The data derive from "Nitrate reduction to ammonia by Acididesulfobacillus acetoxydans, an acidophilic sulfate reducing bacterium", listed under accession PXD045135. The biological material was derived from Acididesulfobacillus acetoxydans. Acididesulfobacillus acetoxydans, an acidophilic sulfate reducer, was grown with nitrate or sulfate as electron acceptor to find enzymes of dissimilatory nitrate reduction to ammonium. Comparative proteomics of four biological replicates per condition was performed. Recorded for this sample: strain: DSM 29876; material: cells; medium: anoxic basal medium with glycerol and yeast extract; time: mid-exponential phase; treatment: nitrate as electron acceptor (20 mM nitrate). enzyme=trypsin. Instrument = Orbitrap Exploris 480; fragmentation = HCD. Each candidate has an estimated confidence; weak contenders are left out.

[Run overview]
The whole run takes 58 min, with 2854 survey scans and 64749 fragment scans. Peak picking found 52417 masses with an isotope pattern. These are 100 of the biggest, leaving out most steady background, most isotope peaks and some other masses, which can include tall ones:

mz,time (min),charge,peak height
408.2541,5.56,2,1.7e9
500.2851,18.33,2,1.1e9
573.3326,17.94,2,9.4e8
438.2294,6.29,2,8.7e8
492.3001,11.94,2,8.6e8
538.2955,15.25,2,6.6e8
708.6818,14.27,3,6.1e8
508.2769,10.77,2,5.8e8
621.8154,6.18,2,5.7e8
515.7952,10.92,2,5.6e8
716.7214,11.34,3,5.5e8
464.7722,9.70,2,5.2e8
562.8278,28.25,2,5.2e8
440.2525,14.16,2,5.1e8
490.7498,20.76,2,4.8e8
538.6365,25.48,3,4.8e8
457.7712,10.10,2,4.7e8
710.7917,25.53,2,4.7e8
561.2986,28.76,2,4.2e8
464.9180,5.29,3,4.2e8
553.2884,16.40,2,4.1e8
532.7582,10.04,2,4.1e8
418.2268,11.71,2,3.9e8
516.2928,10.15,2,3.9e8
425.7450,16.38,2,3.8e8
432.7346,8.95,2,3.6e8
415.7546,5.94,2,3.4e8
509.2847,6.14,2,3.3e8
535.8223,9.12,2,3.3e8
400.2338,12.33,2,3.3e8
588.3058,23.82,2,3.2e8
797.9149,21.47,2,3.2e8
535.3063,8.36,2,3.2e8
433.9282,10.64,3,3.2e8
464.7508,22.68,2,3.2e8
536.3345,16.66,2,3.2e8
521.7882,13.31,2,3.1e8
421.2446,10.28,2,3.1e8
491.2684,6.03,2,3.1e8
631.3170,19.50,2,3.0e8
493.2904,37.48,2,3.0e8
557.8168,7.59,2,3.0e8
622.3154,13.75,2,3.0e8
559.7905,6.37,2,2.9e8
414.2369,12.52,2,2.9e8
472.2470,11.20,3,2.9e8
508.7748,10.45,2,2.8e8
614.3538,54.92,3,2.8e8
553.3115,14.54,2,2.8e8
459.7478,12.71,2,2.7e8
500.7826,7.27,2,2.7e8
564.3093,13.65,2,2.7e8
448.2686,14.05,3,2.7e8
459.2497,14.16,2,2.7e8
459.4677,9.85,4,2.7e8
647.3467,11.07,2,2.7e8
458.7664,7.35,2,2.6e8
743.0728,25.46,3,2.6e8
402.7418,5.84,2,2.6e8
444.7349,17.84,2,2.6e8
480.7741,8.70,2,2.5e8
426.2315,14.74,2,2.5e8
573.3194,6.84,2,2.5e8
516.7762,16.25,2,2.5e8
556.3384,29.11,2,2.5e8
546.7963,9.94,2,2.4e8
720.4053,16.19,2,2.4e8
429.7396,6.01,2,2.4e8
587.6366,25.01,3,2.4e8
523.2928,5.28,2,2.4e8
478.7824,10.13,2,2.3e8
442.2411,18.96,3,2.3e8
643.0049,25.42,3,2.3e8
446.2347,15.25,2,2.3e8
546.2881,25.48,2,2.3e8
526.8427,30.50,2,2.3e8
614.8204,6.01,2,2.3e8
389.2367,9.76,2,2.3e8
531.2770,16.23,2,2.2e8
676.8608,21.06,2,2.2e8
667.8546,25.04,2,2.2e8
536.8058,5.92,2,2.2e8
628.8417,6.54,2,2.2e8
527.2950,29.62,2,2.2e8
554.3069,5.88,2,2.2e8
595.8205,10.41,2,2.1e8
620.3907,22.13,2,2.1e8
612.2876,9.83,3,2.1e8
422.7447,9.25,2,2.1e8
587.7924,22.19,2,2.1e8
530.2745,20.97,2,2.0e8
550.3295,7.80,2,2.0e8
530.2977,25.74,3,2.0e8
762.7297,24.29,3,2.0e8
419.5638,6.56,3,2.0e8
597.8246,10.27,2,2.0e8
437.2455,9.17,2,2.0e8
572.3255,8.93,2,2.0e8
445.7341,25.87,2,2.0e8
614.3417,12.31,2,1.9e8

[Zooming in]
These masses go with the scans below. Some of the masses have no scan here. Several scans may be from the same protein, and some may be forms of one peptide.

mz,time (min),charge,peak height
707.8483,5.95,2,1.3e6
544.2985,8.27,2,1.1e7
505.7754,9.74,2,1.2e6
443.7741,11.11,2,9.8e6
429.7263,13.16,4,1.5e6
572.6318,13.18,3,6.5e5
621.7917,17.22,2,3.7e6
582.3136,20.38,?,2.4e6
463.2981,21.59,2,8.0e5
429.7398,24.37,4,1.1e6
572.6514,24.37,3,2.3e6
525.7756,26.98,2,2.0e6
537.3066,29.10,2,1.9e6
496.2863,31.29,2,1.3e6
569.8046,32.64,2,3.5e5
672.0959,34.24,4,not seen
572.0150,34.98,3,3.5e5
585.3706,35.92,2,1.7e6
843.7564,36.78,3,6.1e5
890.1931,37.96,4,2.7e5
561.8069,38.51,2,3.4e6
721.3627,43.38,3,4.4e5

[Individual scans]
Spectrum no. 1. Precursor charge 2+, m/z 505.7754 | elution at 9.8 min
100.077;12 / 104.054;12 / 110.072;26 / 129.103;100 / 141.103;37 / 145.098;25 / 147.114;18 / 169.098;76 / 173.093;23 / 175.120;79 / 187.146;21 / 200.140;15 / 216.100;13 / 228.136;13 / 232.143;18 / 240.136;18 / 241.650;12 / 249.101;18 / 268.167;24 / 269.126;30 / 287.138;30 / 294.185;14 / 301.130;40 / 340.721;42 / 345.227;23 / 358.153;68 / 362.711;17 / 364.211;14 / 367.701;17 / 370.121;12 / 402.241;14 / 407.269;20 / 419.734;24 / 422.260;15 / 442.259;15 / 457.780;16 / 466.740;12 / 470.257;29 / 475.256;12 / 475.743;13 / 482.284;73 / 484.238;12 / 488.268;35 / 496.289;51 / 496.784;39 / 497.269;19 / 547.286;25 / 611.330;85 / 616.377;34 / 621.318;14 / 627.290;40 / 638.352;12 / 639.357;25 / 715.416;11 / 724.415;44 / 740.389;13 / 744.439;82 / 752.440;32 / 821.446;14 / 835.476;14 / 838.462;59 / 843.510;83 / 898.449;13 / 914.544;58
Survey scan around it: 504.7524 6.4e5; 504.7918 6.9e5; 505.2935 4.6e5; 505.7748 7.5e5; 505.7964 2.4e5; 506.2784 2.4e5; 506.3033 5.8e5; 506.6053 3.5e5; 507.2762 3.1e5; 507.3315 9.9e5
Best hit: ATNLEHLGR, 0.99
Fragment matches: [(110.072, "immonium H"), (145.098, "a2"), (173.093, "b2"), (175.120, "y1"), (232.143, "y2"), (241.650, "y4(2+)"), (269.126, "b3-18"), (287.138, "b3"), (345.227, "y3"), (362.711, "y6(2+)"), (419.734, "y7(2+)"), (470.257, "y8(2+)"), (482.284, "y4"), (497.269, "parent-17(2+)"), (611.330, "y5"), (724.415, "y6"), (838.462, "y7")]

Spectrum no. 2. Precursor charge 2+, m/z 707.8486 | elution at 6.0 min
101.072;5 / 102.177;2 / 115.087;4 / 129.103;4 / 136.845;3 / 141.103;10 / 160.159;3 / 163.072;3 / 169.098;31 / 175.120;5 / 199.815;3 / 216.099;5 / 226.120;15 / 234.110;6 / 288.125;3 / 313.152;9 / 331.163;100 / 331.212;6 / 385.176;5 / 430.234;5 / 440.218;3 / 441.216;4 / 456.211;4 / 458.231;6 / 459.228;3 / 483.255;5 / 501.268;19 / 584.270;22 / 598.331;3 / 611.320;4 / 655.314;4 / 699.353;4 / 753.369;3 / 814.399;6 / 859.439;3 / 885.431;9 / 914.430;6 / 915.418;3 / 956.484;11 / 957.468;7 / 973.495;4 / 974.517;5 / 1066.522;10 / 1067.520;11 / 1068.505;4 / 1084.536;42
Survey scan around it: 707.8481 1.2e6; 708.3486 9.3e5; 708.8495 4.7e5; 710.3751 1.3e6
Best hit: AKETAPSEAAQPAGS, 0.99
Fragment matches: [(101.072, "immonium Q"), (141.103, "internal AP-28"), (163.072, "y2"), (169.098, "internal AP"), (216.099, "y3-18"), (226.120, "internal QP"), (234.110, "y3"), (313.152, "y4-18"), (331.163, "y4"), (385.176, "internal APSE"), (430.234, "b4"), (441.216, "y5-18"), (456.211, "internal PSEAA"), (459.228, "y5"), (483.255, "b5-18"), (501.268, "b5"), (584.270, "y7-17"), (598.331, "b6"), (814.399, "b8"), (885.431, "b9"), (914.430, "y10"), (956.484, "b10"), (1066.522, "b11-18"), (1067.520, "b11-17"), (1068.505, "y12-18"), (1084.536, "b11")]

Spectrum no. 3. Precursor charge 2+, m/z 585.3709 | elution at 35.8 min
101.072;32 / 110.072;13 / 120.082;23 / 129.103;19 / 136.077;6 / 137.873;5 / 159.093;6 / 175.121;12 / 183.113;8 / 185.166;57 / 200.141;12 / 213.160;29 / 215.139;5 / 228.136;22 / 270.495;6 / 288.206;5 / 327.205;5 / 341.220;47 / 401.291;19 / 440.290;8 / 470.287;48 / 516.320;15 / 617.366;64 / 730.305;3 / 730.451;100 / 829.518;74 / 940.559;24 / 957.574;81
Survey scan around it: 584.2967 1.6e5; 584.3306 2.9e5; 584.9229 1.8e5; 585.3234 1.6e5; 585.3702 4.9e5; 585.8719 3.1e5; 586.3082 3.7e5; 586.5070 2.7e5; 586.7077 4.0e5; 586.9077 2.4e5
Best hit: LVQVITDLLR, 0.99
Fragment matches: [(101.072, "immonium Q"), (175.121, "y1"), (185.166, "a2"), (200.141, "internal VQ-28"), (213.160, "b2"), (215.139, "internal IT"), (228.136, "internal VQ"), (288.206, "y2"), (327.205, "internal VQV"), (341.220, "b3"), (401.291, "y3"), (440.290, "b4"), (470.287, "y8-18(2+)"), (516.320, "y4"), (617.366, "y5"), (730.451, "y6"), (829.518, "y7"), (940.559, "y8-17"), (957.574, "y8")]

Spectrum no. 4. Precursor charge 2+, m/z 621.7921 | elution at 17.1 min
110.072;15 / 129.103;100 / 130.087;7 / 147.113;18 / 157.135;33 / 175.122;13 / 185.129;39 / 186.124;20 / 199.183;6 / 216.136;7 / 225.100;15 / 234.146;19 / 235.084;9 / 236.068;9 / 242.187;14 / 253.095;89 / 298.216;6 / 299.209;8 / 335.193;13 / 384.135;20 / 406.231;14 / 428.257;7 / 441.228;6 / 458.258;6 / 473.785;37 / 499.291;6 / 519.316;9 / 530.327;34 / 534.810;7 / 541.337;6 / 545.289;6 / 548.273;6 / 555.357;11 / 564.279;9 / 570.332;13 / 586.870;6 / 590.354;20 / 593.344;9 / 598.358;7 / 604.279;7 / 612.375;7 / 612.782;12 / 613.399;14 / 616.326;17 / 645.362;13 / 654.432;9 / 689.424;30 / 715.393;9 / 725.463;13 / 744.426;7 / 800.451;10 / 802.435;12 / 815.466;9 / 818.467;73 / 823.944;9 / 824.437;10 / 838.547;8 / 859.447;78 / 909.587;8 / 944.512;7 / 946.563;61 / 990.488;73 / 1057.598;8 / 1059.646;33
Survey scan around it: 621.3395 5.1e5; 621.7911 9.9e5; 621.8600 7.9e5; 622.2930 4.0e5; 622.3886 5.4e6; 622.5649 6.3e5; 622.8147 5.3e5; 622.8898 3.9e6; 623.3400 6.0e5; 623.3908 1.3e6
Best hit: DHMGSVASPWR, 0.99
Fragment matches: [(110.072, "immonium H"), (175.122, "y1"), (225.100, "a2"), (235.084, "b2-18"), (253.095, "b2"), (384.135, "b3"), (441.228, "y3-17"), (458.258, "y3"), (545.289, "y4"), (564.279, "y10(2+)"), (612.782, "parent-18(2+)"), (616.326, "y5"), (715.393, "y6"), (802.435, "y7"), (859.447, "y8"), (990.488, "y9")]
Another precursor seems to contribute: AIIKEVALATSK/2 at m/z 622.39, with y1 147.113, b2 185.129, y2 234.146, b3 298.216, y3 335.193, y4 406.231, y5 519.316, b5 555.357, y6 590.354, y7 689.424, b7 725.463, y8 818.467, b8 838.547, b9 909.587, y9 946.563, y10 1059.646

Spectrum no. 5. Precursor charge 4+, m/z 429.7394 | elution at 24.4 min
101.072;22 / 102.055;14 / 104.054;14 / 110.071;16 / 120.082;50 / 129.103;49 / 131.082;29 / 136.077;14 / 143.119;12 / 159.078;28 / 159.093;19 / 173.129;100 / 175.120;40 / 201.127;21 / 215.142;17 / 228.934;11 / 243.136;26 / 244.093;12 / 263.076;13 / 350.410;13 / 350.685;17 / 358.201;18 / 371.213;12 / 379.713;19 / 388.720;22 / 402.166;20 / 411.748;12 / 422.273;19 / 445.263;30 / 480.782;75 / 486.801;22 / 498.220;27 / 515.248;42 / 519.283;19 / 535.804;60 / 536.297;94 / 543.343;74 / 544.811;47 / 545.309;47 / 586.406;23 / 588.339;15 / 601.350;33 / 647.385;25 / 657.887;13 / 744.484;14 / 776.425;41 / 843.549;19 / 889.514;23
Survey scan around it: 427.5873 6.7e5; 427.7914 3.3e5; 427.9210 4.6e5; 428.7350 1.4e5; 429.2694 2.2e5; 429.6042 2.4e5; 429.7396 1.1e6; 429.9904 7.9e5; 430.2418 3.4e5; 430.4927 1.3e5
Best hit: SAENLLQAIEKSKER, 0.99
Fragment matches: [(101.072, "immonium Q"), (102.055, "immonium E"), (131.082, "a2"), (159.078, "b2"), (175.120, "y1"), (215.142, "internal IE-28"), (243.136, "internal IE"), (244.093, "internal EN"), (379.713, "y6-18(2+)"), (388.720, "y6(2+)"), (402.166, "b4"), (445.263, "y7(2+)"), (480.782, "y8(2+)"), (498.220, "b5-17"), (515.248, "b5"), (519.283, "y4"), (535.804, "y9-18(2+)"), (536.297, "y9-17(2+)"), (544.811, "y9(2+)"), (545.309, "y9(2+) isotope"), (601.350, "y10(2+)"), (647.385, "y5"), (657.887, "y11(2+)"), (776.425, "y6"), (889.514, "y7")]

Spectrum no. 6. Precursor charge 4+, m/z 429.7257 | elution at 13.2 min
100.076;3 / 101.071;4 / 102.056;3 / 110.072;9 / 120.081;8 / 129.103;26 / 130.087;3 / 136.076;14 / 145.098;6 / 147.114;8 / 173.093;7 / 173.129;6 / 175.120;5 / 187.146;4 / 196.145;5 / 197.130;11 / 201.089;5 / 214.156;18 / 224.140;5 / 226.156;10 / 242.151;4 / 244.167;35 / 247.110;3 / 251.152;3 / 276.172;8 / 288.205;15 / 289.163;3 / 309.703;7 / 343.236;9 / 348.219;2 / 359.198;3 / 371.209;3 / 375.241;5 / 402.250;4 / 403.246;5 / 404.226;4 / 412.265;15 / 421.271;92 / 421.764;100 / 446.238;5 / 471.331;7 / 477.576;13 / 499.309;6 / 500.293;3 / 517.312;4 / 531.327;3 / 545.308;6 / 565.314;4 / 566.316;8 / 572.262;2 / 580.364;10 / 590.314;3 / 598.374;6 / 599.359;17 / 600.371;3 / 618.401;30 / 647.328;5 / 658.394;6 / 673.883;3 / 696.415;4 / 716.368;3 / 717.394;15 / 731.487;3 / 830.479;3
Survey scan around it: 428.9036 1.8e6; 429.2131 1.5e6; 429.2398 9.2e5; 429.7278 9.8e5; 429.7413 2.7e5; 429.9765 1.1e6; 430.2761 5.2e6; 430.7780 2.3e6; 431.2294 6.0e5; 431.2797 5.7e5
Best hit: ATLHNADYIGEKDIR, 0.99
Fragment matches: [(102.056, "immonium E"), (110.072, "immonium H"), (136.076, "immonium Y"), (145.098, "a2"), (173.093, "b2"), (175.120, "y1"), (288.205, "y2"), (359.198, "y6(2+)"), (477.576, "y12(3+)"), (531.327, "y4"), (590.314, "y10(2+)"), (647.328, "y11(2+)"), (717.394, "y6"), (830.479, "y7")]
Another precursor seems to contribute: QIFKVPK/2 at m/z 430.28, with y1 147.114, b2 242.151, y2 244.167, y3 343.236, y4 471.331, b4 517.312, y5 618.401, y6 731.487

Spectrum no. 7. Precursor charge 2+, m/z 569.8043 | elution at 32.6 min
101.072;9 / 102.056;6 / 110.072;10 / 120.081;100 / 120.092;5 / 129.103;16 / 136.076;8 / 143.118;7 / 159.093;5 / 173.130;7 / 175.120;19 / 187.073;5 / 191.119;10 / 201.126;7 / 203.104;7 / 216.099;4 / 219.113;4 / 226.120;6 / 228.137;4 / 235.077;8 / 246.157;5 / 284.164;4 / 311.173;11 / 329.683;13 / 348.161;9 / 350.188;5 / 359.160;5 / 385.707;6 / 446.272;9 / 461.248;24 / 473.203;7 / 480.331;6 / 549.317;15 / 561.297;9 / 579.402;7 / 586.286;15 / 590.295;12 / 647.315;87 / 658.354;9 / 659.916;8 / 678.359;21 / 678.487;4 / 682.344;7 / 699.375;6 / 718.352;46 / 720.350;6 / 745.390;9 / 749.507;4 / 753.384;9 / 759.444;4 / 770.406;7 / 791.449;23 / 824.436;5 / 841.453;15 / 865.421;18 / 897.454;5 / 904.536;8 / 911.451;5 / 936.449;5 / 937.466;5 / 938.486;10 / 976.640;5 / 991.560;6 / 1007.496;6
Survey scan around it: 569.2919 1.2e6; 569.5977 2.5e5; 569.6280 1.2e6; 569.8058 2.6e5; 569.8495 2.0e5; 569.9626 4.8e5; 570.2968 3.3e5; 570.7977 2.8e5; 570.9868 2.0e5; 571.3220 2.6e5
Best hit: M(ox)SLLEFINR, 0.99
Fragment matches: [(102.056, "immonium E"), (120.081, "immonium F"), (175.120, "y1"), (235.077, "b2"), (284.164, "b3-64"), (348.161, "b3"), (461.248, "b4"), (549.317, "y4"), (561.297, "parent-17(2+)"), (590.295, "b5"), (678.359, "y5"), (791.449, "y6"), (904.536, "y7"), (991.560, "y8")]
Another precursor seems to contribute: TEQNLLAAFAGESQAR/3 at m/z 569.29, with y2 246.157, b3 359.160, b4 473.203, b5 586.286, y6 647.315, b6 699.375, y7 718.352, b7 770.406, b8 841.453, y8 865.421, y10 1007.496

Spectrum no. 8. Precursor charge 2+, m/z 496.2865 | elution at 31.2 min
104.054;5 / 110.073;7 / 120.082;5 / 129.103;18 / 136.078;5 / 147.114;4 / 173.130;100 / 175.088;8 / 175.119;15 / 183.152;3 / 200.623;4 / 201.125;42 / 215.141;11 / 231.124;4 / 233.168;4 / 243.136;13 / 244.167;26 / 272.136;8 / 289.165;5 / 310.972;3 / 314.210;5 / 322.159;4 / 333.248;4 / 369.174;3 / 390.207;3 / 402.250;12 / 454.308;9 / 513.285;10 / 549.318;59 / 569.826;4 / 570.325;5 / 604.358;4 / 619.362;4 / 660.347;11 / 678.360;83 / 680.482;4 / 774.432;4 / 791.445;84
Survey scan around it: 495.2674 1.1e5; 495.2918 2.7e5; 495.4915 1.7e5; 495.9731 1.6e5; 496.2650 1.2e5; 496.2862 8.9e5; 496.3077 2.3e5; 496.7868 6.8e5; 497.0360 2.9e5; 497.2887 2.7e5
Against scan 7, the neutral mass is about 147.04 Da lighter. Recurring here: scan 7's y1, y4, y5 and y6. Moved by the same mass: scan 7's b3 to 201.125 (b2 here), b4 to 314.210 (b3 here).
Best hit: SLLEFINR, 0.99
Fragment matches: [(120.082, "immonium F"), (173.130, "a2"), (175.119, "y1"), (201.125, "b2"), (215.141, "internal LE-28"), (243.136, "internal LE"), (272.136, "y2-17"), (289.165, "y2"), (314.210, "b3"), (390.207, "internal LEF"), (402.250, "y3"), (549.318, "y4"), (660.347, "y5-18"), (678.360, "y5"), (791.445, "y6")]

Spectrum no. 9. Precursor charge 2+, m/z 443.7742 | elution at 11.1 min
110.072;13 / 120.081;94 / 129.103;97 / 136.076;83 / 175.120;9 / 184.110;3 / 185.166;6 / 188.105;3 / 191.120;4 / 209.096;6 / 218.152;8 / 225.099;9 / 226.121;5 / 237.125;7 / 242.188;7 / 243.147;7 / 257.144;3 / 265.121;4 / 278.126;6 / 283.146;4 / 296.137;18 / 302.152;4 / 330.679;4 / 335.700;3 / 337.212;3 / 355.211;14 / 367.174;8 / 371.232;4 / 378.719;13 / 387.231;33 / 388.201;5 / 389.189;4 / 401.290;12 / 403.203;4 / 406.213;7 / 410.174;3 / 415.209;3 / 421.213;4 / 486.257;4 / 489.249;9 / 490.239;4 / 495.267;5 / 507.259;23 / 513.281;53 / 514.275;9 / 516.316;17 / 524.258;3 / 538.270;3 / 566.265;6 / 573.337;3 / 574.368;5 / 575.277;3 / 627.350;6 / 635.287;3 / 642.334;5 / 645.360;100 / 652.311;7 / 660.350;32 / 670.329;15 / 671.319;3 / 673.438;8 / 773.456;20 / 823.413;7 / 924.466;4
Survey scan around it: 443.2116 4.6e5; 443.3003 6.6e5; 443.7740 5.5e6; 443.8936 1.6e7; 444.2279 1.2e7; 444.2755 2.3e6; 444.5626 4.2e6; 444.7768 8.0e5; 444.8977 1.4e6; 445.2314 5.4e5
Best hit: LKEDLIR, 0.98
Fragment matches: [(175.120, "y1"), (242.188, "b2"), (371.232, "b3"), (378.719, "y6-17(2+)"), (387.231, "y6(2+)"), (401.290, "y3"), (486.257, "b4"), (516.316, "y4"), (627.350, "y5-18"), (645.360, "y5"), (773.456, "y6")]
Another precursor seems to contribute: NKYTYFASHAK/3 at m/z 443.89, with y2 218.152, b2 243.147, y3 355.211, b3 406.213, b4 507.259, y5 513.281, y6 660.350, y7 823.413, y8 924.466

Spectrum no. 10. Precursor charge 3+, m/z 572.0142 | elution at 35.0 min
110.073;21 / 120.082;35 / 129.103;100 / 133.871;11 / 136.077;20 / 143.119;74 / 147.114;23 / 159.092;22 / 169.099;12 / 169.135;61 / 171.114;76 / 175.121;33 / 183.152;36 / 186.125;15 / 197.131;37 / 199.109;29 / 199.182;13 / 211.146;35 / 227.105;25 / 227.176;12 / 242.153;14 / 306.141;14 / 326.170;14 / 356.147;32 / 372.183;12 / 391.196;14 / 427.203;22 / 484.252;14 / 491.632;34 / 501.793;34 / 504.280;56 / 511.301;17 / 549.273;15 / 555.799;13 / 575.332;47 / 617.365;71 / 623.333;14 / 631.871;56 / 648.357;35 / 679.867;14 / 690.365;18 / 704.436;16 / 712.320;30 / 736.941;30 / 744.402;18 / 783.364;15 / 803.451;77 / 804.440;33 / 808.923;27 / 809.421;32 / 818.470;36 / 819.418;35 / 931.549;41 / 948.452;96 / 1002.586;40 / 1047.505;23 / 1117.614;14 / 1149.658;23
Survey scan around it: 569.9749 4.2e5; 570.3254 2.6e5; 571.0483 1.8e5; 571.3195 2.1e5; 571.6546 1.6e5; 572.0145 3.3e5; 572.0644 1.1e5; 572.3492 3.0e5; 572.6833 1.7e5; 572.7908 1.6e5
Best hit: GLAPLLFALGIHHVGAK, 0.99
Fragment matches: [(110.073, "immonium H"), (120.082, "immonium F"), (129.103, "y1-18"), (143.119, "a2"), (147.114, "y1"), (171.114, "b2"), (242.153, "b3"), (491.632, "y14(3+)"), (501.793, "y10(2+)"), (511.301, "y5"), (575.332, "y11(2+)"), (631.871, "y12(2+)"), (648.357, "y6"), (736.941, "y14(2+)"), (818.470, "y8"), (931.549, "y9"), (1002.586, "y10"), (1149.658, "y11")]

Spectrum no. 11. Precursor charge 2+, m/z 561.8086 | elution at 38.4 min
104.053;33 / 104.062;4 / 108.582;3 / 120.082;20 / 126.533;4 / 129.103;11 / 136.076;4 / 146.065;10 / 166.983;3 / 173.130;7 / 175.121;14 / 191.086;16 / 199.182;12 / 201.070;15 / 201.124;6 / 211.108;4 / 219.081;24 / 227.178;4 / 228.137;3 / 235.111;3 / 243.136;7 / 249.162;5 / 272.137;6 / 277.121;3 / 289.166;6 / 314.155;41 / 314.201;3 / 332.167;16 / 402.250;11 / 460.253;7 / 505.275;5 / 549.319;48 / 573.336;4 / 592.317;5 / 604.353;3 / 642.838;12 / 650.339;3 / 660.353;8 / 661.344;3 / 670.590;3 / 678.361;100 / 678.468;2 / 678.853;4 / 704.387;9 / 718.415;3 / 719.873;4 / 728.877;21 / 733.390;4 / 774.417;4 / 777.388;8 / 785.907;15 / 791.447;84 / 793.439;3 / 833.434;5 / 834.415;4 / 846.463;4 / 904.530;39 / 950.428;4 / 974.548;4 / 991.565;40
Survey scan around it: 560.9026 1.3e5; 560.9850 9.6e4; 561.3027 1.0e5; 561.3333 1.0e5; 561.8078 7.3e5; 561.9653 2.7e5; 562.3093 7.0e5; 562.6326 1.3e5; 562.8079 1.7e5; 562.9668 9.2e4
Against scan 7, this peptide measures about 15.99 Da lighter. Recurring here: that scan's y1, y4, y5, y6, y7 and y8. Shifted by that mass: that scan's b2 to 219.081, b3 to 332.167.
Best hit: MSLLEFINR, 0.99
Fragment matches: [(104.053, "immonium M"), (120.082, "immonium F"), (173.130, "internal SL-28"), (175.121, "y1"), (191.086, "a2"), (199.182, "internal LL-28"), (201.070, "b2-18"), (201.124, "internal SL"), (219.081, "b2"), (227.178, "internal LL"), (228.137, "internal IN"), (243.136, "internal LE"), (272.137, "y2-17"), (277.121, "internal EF"), (289.166, "y2"), (314.155, "b3-18"), (332.167, "b3"), (402.250, "y3"), (549.319, "y4"), (660.353, "y5-18"), (661.344, "y5-17"), (678.361, "y5"), (774.417, "y6-17"), (791.447, "y6"), (904.530, "y7"), (974.548, "y8-17"), (991.565, "y8")]

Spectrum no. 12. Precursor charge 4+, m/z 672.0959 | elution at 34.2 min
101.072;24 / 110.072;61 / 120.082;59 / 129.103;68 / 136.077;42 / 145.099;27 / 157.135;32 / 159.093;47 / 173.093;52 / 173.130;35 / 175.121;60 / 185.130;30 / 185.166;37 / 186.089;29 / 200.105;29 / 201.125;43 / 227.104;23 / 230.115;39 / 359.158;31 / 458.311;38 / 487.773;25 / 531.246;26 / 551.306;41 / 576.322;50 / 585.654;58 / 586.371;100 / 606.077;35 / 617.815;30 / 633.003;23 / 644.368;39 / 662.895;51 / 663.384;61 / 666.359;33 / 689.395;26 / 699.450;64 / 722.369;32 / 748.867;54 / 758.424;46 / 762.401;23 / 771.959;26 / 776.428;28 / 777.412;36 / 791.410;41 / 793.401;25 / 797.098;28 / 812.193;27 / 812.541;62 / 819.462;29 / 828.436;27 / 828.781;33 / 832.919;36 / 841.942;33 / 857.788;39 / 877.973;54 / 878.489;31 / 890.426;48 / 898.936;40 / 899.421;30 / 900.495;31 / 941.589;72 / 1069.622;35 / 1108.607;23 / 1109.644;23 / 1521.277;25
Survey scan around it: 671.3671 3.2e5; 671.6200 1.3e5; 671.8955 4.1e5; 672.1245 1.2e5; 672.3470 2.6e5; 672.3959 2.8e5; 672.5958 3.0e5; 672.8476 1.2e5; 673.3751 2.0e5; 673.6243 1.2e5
Best hit: HVEPLLSLDNAFDAGDLREFDRR, 0.90
Fragment matches: [(110.072, "immonium H"), (120.082, "immonium F"), (175.121, "y1"), (487.773, "y7-17(2+)"), (576.322, "b5"), (617.815, "y10(2+)"), (689.395, "b6"), (722.369, "y5"), (748.867, "y12(2+)"), (758.424, "b7-18"), (776.428, "b7"), (890.426, "y15-17(2+)"), (898.936, "y15(2+)")]

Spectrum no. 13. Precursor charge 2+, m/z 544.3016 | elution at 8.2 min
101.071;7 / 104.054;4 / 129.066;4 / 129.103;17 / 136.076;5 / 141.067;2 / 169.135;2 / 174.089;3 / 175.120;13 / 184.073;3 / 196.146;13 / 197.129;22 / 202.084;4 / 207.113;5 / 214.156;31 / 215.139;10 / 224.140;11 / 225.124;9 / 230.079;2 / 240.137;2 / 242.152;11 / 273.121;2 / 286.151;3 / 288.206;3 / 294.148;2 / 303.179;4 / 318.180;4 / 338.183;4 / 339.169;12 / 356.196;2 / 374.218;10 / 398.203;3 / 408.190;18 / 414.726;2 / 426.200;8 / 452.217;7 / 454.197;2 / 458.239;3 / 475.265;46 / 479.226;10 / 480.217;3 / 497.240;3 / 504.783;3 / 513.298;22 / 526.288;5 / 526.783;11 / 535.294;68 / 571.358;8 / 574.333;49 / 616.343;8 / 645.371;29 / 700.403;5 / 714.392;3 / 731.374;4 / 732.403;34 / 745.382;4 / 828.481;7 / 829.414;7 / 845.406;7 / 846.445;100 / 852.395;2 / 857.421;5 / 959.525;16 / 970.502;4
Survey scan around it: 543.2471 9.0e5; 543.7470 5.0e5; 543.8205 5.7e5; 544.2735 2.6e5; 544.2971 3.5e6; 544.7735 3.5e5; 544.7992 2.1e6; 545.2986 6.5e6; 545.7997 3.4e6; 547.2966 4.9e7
Best hit: QLNSAVTAQR, 0.99
Fragment matches: [(101.071, "a1"), (174.089, "internal NS-28"), (175.120, "y1"), (184.073, "internal NS-18"), (202.084, "internal NS"), (214.156, "a2"), (224.140, "b2-18"), (225.124, "b2-17"), (242.152, "b2"), (273.121, "internal NSA"), (286.151, "y2-17"), (303.179, "y2"), (338.183, "b3-18"), (339.169, "b3-17"), (356.196, "b3"), (374.218, "y3"), (414.726, "y8-18(2+)"), (426.200, "b4-17"), (458.239, "y4-17"), (475.265, "y4"), (497.240, "b5-17"), (535.294, "parent-18(2+)"), (574.333, "y5"), (645.371, "y6"), (732.403, "y7"), (829.414, "y8-17"), (846.445, "y8"), (959.525, "y9")]

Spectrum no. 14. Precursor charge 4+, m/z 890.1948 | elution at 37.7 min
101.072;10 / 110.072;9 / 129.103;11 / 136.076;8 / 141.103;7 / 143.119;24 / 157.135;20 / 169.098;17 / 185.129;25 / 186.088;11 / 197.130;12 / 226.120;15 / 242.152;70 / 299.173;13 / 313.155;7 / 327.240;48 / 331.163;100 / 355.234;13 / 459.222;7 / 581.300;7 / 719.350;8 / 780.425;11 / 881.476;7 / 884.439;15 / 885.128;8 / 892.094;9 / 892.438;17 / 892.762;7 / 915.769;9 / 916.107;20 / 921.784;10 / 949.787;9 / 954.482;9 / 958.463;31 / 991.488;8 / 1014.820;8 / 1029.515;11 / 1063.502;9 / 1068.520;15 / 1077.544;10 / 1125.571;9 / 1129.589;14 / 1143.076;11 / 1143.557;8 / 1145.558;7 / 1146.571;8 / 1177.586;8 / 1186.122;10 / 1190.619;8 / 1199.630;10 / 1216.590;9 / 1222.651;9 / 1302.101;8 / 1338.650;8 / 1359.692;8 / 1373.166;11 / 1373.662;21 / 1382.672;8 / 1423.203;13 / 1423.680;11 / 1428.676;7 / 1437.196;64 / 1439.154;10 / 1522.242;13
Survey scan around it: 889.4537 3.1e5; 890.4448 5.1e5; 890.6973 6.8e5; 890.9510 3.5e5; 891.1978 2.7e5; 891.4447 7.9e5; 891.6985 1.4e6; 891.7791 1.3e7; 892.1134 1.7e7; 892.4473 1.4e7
Best hit: ALGIPVMDEDEFSRWLAGRAKETAPSEAAQPAGS, 0.60
Fragment matches: [(101.072, "immonium Q"), (157.135, "a2"), (185.129, "b2"), (226.120, "internal PAG"), (242.152, "b3"), (313.155, "y4-18"), (327.240, "a4"), (331.163, "y4"), (355.234, "b4"), (459.222, "y5"), (1068.520, "y30(3+)"), (1077.544, "y21(2+)")]

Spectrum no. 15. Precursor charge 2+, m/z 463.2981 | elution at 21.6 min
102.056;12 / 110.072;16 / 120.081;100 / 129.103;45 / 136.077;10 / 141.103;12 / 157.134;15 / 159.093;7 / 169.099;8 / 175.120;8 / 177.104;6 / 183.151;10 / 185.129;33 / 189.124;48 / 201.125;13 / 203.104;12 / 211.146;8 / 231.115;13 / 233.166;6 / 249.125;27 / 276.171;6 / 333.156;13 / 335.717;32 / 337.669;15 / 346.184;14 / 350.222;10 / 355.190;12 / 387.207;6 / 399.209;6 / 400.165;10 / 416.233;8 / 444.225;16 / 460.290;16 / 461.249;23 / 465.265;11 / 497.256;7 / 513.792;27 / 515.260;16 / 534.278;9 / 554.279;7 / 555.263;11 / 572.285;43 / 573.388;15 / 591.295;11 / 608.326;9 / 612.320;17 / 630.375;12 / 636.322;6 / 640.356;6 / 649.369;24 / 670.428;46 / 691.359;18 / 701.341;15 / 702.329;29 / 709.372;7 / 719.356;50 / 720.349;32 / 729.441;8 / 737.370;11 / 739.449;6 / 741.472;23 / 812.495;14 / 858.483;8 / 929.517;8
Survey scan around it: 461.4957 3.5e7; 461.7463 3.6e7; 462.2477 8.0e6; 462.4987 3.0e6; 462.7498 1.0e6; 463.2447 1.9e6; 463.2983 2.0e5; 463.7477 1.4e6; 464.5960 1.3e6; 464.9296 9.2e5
Best hit: LAAPLALTR, 0.99
Fragment matches: [(157.134, "a2"), (175.120, "y1"), (185.129, "b2"), (276.171, "y2"), (335.717, "y6(2+)"), (460.290, "y4"), (670.428, "y6"), (741.472, "y7"), (812.495, "y8")]
Another precursor seems to contribute: VIHFDVDPAEVNKNVR/4 at m/z 463.75, with b3 350.222, b5 612.320, y5 630.375, y6 729.441, y7 858.483, y8 929.517

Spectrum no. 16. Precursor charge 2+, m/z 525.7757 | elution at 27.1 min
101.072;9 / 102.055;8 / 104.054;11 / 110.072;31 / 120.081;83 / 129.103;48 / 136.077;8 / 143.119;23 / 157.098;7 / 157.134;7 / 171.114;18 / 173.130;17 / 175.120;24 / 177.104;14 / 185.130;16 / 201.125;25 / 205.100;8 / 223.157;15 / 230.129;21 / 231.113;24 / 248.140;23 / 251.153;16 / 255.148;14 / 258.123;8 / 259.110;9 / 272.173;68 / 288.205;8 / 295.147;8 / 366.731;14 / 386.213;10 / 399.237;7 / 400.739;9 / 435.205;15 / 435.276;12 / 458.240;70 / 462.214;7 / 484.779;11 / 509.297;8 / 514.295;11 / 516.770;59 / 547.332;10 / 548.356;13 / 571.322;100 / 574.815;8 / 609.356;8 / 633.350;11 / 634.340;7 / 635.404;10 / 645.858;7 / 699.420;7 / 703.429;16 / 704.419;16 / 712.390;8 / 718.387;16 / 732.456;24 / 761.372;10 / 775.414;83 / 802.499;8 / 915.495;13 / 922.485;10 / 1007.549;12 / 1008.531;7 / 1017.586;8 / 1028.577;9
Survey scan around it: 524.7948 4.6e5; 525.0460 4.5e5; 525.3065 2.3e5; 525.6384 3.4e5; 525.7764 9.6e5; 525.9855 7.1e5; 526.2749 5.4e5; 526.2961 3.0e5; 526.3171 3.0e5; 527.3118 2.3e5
Best hit: QFGFLGEPR, 0.99
Fragment matches: [(101.072, "a1"), (102.055, "immonium E"), (120.081, "immonium F"), (143.119, "internal LG-28"), (171.114, "internal LG"), (175.120, "y1"), (177.104, "internal FG-28"), (205.100, "internal FG"), (248.140, "a2"), (255.148, "y2-17"), (258.123, "b2-18"), (259.110, "b2-17"), (272.173, "y2"), (458.240, "y4"), (462.214, "b4-18"), (516.770, "parent-18(2+)"), (571.322, "y5"), (718.387, "y6"), (761.372, "b7-18"), (775.414, "y7"), (922.485, "y8")]
Another precursor seems to contribute: HLALILDTKGPEIR/3 at m/z 525.98, with b2 251.153, y2 288.205, b4 435.276, b5 548.356, y6 699.420, y8 915.495, y9 1028.577

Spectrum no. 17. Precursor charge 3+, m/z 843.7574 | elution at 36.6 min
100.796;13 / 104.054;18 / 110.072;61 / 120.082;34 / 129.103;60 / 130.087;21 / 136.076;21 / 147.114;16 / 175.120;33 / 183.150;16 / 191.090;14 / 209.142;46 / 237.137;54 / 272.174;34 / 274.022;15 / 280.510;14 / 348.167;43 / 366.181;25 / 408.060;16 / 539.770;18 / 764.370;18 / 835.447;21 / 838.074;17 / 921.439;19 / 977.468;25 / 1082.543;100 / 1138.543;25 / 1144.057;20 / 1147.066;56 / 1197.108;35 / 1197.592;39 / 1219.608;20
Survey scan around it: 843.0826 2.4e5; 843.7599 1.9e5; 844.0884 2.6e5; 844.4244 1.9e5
Best hit: HVEPLLSLDNAFDAGDLREFDR, 0.90
Fragment matches: [(110.072, "immonium H"), (120.082, "immonium F"), (175.120, "y1"), (209.142, "a2"), (237.137, "b2"), (348.167, "b3-18"), (366.181, "b3"), (539.770, "y9(2+)"), (835.447, "y6"), (838.074, "parent-17(3+)"), (977.468, "y17(2+)"), (1082.543, "y19(2+)"), (1138.543, "y20-17(2+)"), (1147.066, "y20(2+)")]

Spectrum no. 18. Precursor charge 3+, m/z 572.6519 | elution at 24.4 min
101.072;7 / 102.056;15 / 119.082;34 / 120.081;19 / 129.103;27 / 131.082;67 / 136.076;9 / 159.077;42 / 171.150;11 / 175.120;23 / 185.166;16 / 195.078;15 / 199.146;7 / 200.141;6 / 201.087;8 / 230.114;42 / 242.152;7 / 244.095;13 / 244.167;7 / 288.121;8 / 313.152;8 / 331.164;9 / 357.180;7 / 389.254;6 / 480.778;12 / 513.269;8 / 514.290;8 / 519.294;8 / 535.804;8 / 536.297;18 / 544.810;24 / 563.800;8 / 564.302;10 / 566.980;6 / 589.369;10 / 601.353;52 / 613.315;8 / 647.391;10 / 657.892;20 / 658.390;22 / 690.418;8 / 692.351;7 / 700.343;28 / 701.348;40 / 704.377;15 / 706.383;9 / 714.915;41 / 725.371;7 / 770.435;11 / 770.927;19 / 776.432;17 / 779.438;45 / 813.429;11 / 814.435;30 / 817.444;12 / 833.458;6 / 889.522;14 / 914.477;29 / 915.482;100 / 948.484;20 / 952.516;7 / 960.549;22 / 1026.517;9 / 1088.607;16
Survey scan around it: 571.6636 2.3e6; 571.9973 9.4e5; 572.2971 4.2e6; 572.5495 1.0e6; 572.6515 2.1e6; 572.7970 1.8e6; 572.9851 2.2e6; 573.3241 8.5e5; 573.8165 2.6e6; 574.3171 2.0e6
Same neutral mass as scan 5, at another charge and at about the same time. Recurring here: that scan's y4, y5, y6, y7, y8(2+), y9(2+), y10(2+) and y11(2+).
Best hit: SAENLLQAIEKSKER, 0.99
Fragment matches: [(101.072, "immonium Q"), (102.056, "immonium E"), (131.082, "a2"), (159.077, "b2"), (175.120, "y1"), (201.087, "internal AE"), (242.152, "internal LQ"), (244.095, "internal EN"), (288.121, "b3"), (357.180, "internal ENL"), (480.778, "y8(2+)"), (519.294, "y4"), (535.804, "y9-18(2+)"), (536.297, "y9-17(2+)"), (544.810, "y9(2+)"), (566.980, "parent-17(3+)"), (601.353, "y10(2+)"), (647.391, "y5"), (657.892, "y11(2+)"), (658.390, "y11(2+) isotope"), (714.915, "y12(2+)"), (770.435, "y13-18(2+)"), (770.927, "y13-17(2+)"), (776.432, "y6"), (779.438, "y13(2+)"), (889.522, "y7"), (960.549, "y8"), (1088.607, "y9")]
Another precursor seems to contribute: TQTLSQYFR/2 at m/z 572.30, with b2 230.114, b3 331.164, y4 613.315, y5 700.343, y6 813.429, y7 914.477

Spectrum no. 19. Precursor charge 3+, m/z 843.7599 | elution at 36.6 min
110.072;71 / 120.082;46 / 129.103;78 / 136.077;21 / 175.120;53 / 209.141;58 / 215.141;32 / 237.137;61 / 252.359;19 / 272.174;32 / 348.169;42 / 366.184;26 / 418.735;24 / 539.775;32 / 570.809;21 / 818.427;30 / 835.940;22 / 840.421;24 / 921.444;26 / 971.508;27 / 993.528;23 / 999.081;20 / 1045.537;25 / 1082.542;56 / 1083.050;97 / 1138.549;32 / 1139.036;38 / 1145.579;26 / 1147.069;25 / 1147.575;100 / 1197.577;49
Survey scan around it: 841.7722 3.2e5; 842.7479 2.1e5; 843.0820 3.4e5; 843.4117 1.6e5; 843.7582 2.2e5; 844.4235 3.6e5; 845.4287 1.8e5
Same precursor as scan 17 and at about the same time. Recurring here: that scan's b2, b3, y1, y9(2+), y19(2+) and y20(2+).
Best hit: HVEPLLSLDNAFDAGDLREFDR, 0.60
Fragment matches: [(110.072, "immonium H"), (120.082, "immonium F"), (175.120, "y1"), (209.141, "a2"), (237.137, "b2"), (348.169, "b3-18"), (366.184, "b3"), (539.775, "y9(2+)"), (818.427, "y6-17"), (1082.542, "y19(2+)"), (1083.050, "y19(2+) isotope"), (1138.549, "y20-17(2+)"), (1147.069, "y20(2+)")]

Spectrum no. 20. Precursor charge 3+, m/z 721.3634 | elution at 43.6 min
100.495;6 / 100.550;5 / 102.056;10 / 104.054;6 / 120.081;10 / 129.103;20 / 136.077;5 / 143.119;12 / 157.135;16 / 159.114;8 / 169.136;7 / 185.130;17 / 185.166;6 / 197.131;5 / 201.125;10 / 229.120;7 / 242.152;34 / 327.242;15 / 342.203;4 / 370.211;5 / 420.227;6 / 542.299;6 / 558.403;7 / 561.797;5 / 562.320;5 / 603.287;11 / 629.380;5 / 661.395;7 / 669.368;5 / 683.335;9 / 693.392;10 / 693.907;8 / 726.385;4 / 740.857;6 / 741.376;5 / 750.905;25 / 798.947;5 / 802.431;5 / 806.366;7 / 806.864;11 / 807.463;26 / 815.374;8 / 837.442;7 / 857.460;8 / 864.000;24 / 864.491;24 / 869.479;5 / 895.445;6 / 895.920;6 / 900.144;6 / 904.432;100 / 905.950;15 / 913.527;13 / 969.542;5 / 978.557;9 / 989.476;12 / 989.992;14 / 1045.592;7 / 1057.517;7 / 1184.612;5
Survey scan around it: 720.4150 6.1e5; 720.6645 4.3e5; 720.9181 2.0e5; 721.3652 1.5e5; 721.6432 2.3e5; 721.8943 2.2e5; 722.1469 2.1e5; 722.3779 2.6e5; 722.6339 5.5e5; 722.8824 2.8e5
Best hit: ALGIPVMDEDEFSRWLAGR, 0.90
Fragment matches: [(102.056, "immonium E"), (104.054, "immonium M"), (120.081, "immonium F"), (157.135, "a2"), (185.130, "b2"), (242.152, "b3"), (683.335, "y11(2+)"), (740.857, "y12(2+)"), (806.366, "y13(2+)"), (806.864, "y13(2+) isotope"), (895.920, "y15-17(2+)"), (904.432, "y15(2+)"), (989.476, "y17(2+)")]

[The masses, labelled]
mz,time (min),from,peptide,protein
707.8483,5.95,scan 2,AKETAPSEAAQPAGS,ligA
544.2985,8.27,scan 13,QLNSAVTAQR,ligA
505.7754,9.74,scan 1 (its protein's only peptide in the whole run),ATNLEHLGR,3-methylornithine synthase (A0A8S0X241) (rests on one peptide)
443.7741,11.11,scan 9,LKEDLIR,minE
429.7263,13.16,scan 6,ATLHNADYIGEKDIR,ligA
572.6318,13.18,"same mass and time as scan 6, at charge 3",ATLHNADYIGEKDIR,ligA
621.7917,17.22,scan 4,DHMGSVASPWR,Urocanate hydratase (A0A8S0XAP9)
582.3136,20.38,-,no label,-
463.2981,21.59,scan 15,LAAPLALTR,Urocanate hydratase (A0A8S0XAP9)
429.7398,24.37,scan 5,SAENLLQAIEKSKER,ligA
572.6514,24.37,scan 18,SAENLLQAIEKSKER,ligA
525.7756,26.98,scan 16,QFGFLGEPR,kdpC
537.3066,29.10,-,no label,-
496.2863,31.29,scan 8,SLLEFINR,minE
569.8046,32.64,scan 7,M(ox)SLLEFINR,minE
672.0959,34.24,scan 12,HVEPLLSLDNAFDAGDLREFDRR,ligA
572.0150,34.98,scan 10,GLAPLLFALGIHHVGAK,ligA
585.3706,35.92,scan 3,LVQVITDLLR,Urocanate hydratase (A0A8S0XAP9)
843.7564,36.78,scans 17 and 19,HVEPLLSLDNAFDAGDLREFDR,ligA
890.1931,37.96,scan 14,ALGIPVMDEDEFSRWLAGRAKETAPSEAAQPAGS (uncertain),"ligA, if the peptide is right"
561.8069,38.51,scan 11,MSLLEFINR,minE
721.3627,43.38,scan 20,ALGIPVMDEDEFSRWLAGR,ligA

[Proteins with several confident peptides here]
- Scans 2, 5, 6, 10, 12, 13, 17, 18 and 20: 8 peptides of DNA ligase (ligA, A0A8S0XZ62). These scans cover residues 112-134, 241-250, 387-401, 522-553 and 680-713 of its 713 residues. Scans 14 and 19 may belong here too.
- Scans 3, 4 and 15: 3 peptides of Urocanate hydratase (DEACI_0868, A0A8S0XAP9). These scans cover residues 391-400 and 404-423 of its 521 residues.
- Scans 7, 8, 9 and 11: 3 peptides of Cell division topological specificity factor (minE, A0A8S0WDP8). These scans cover residues 1-9 and 45-51 of its 94 residues.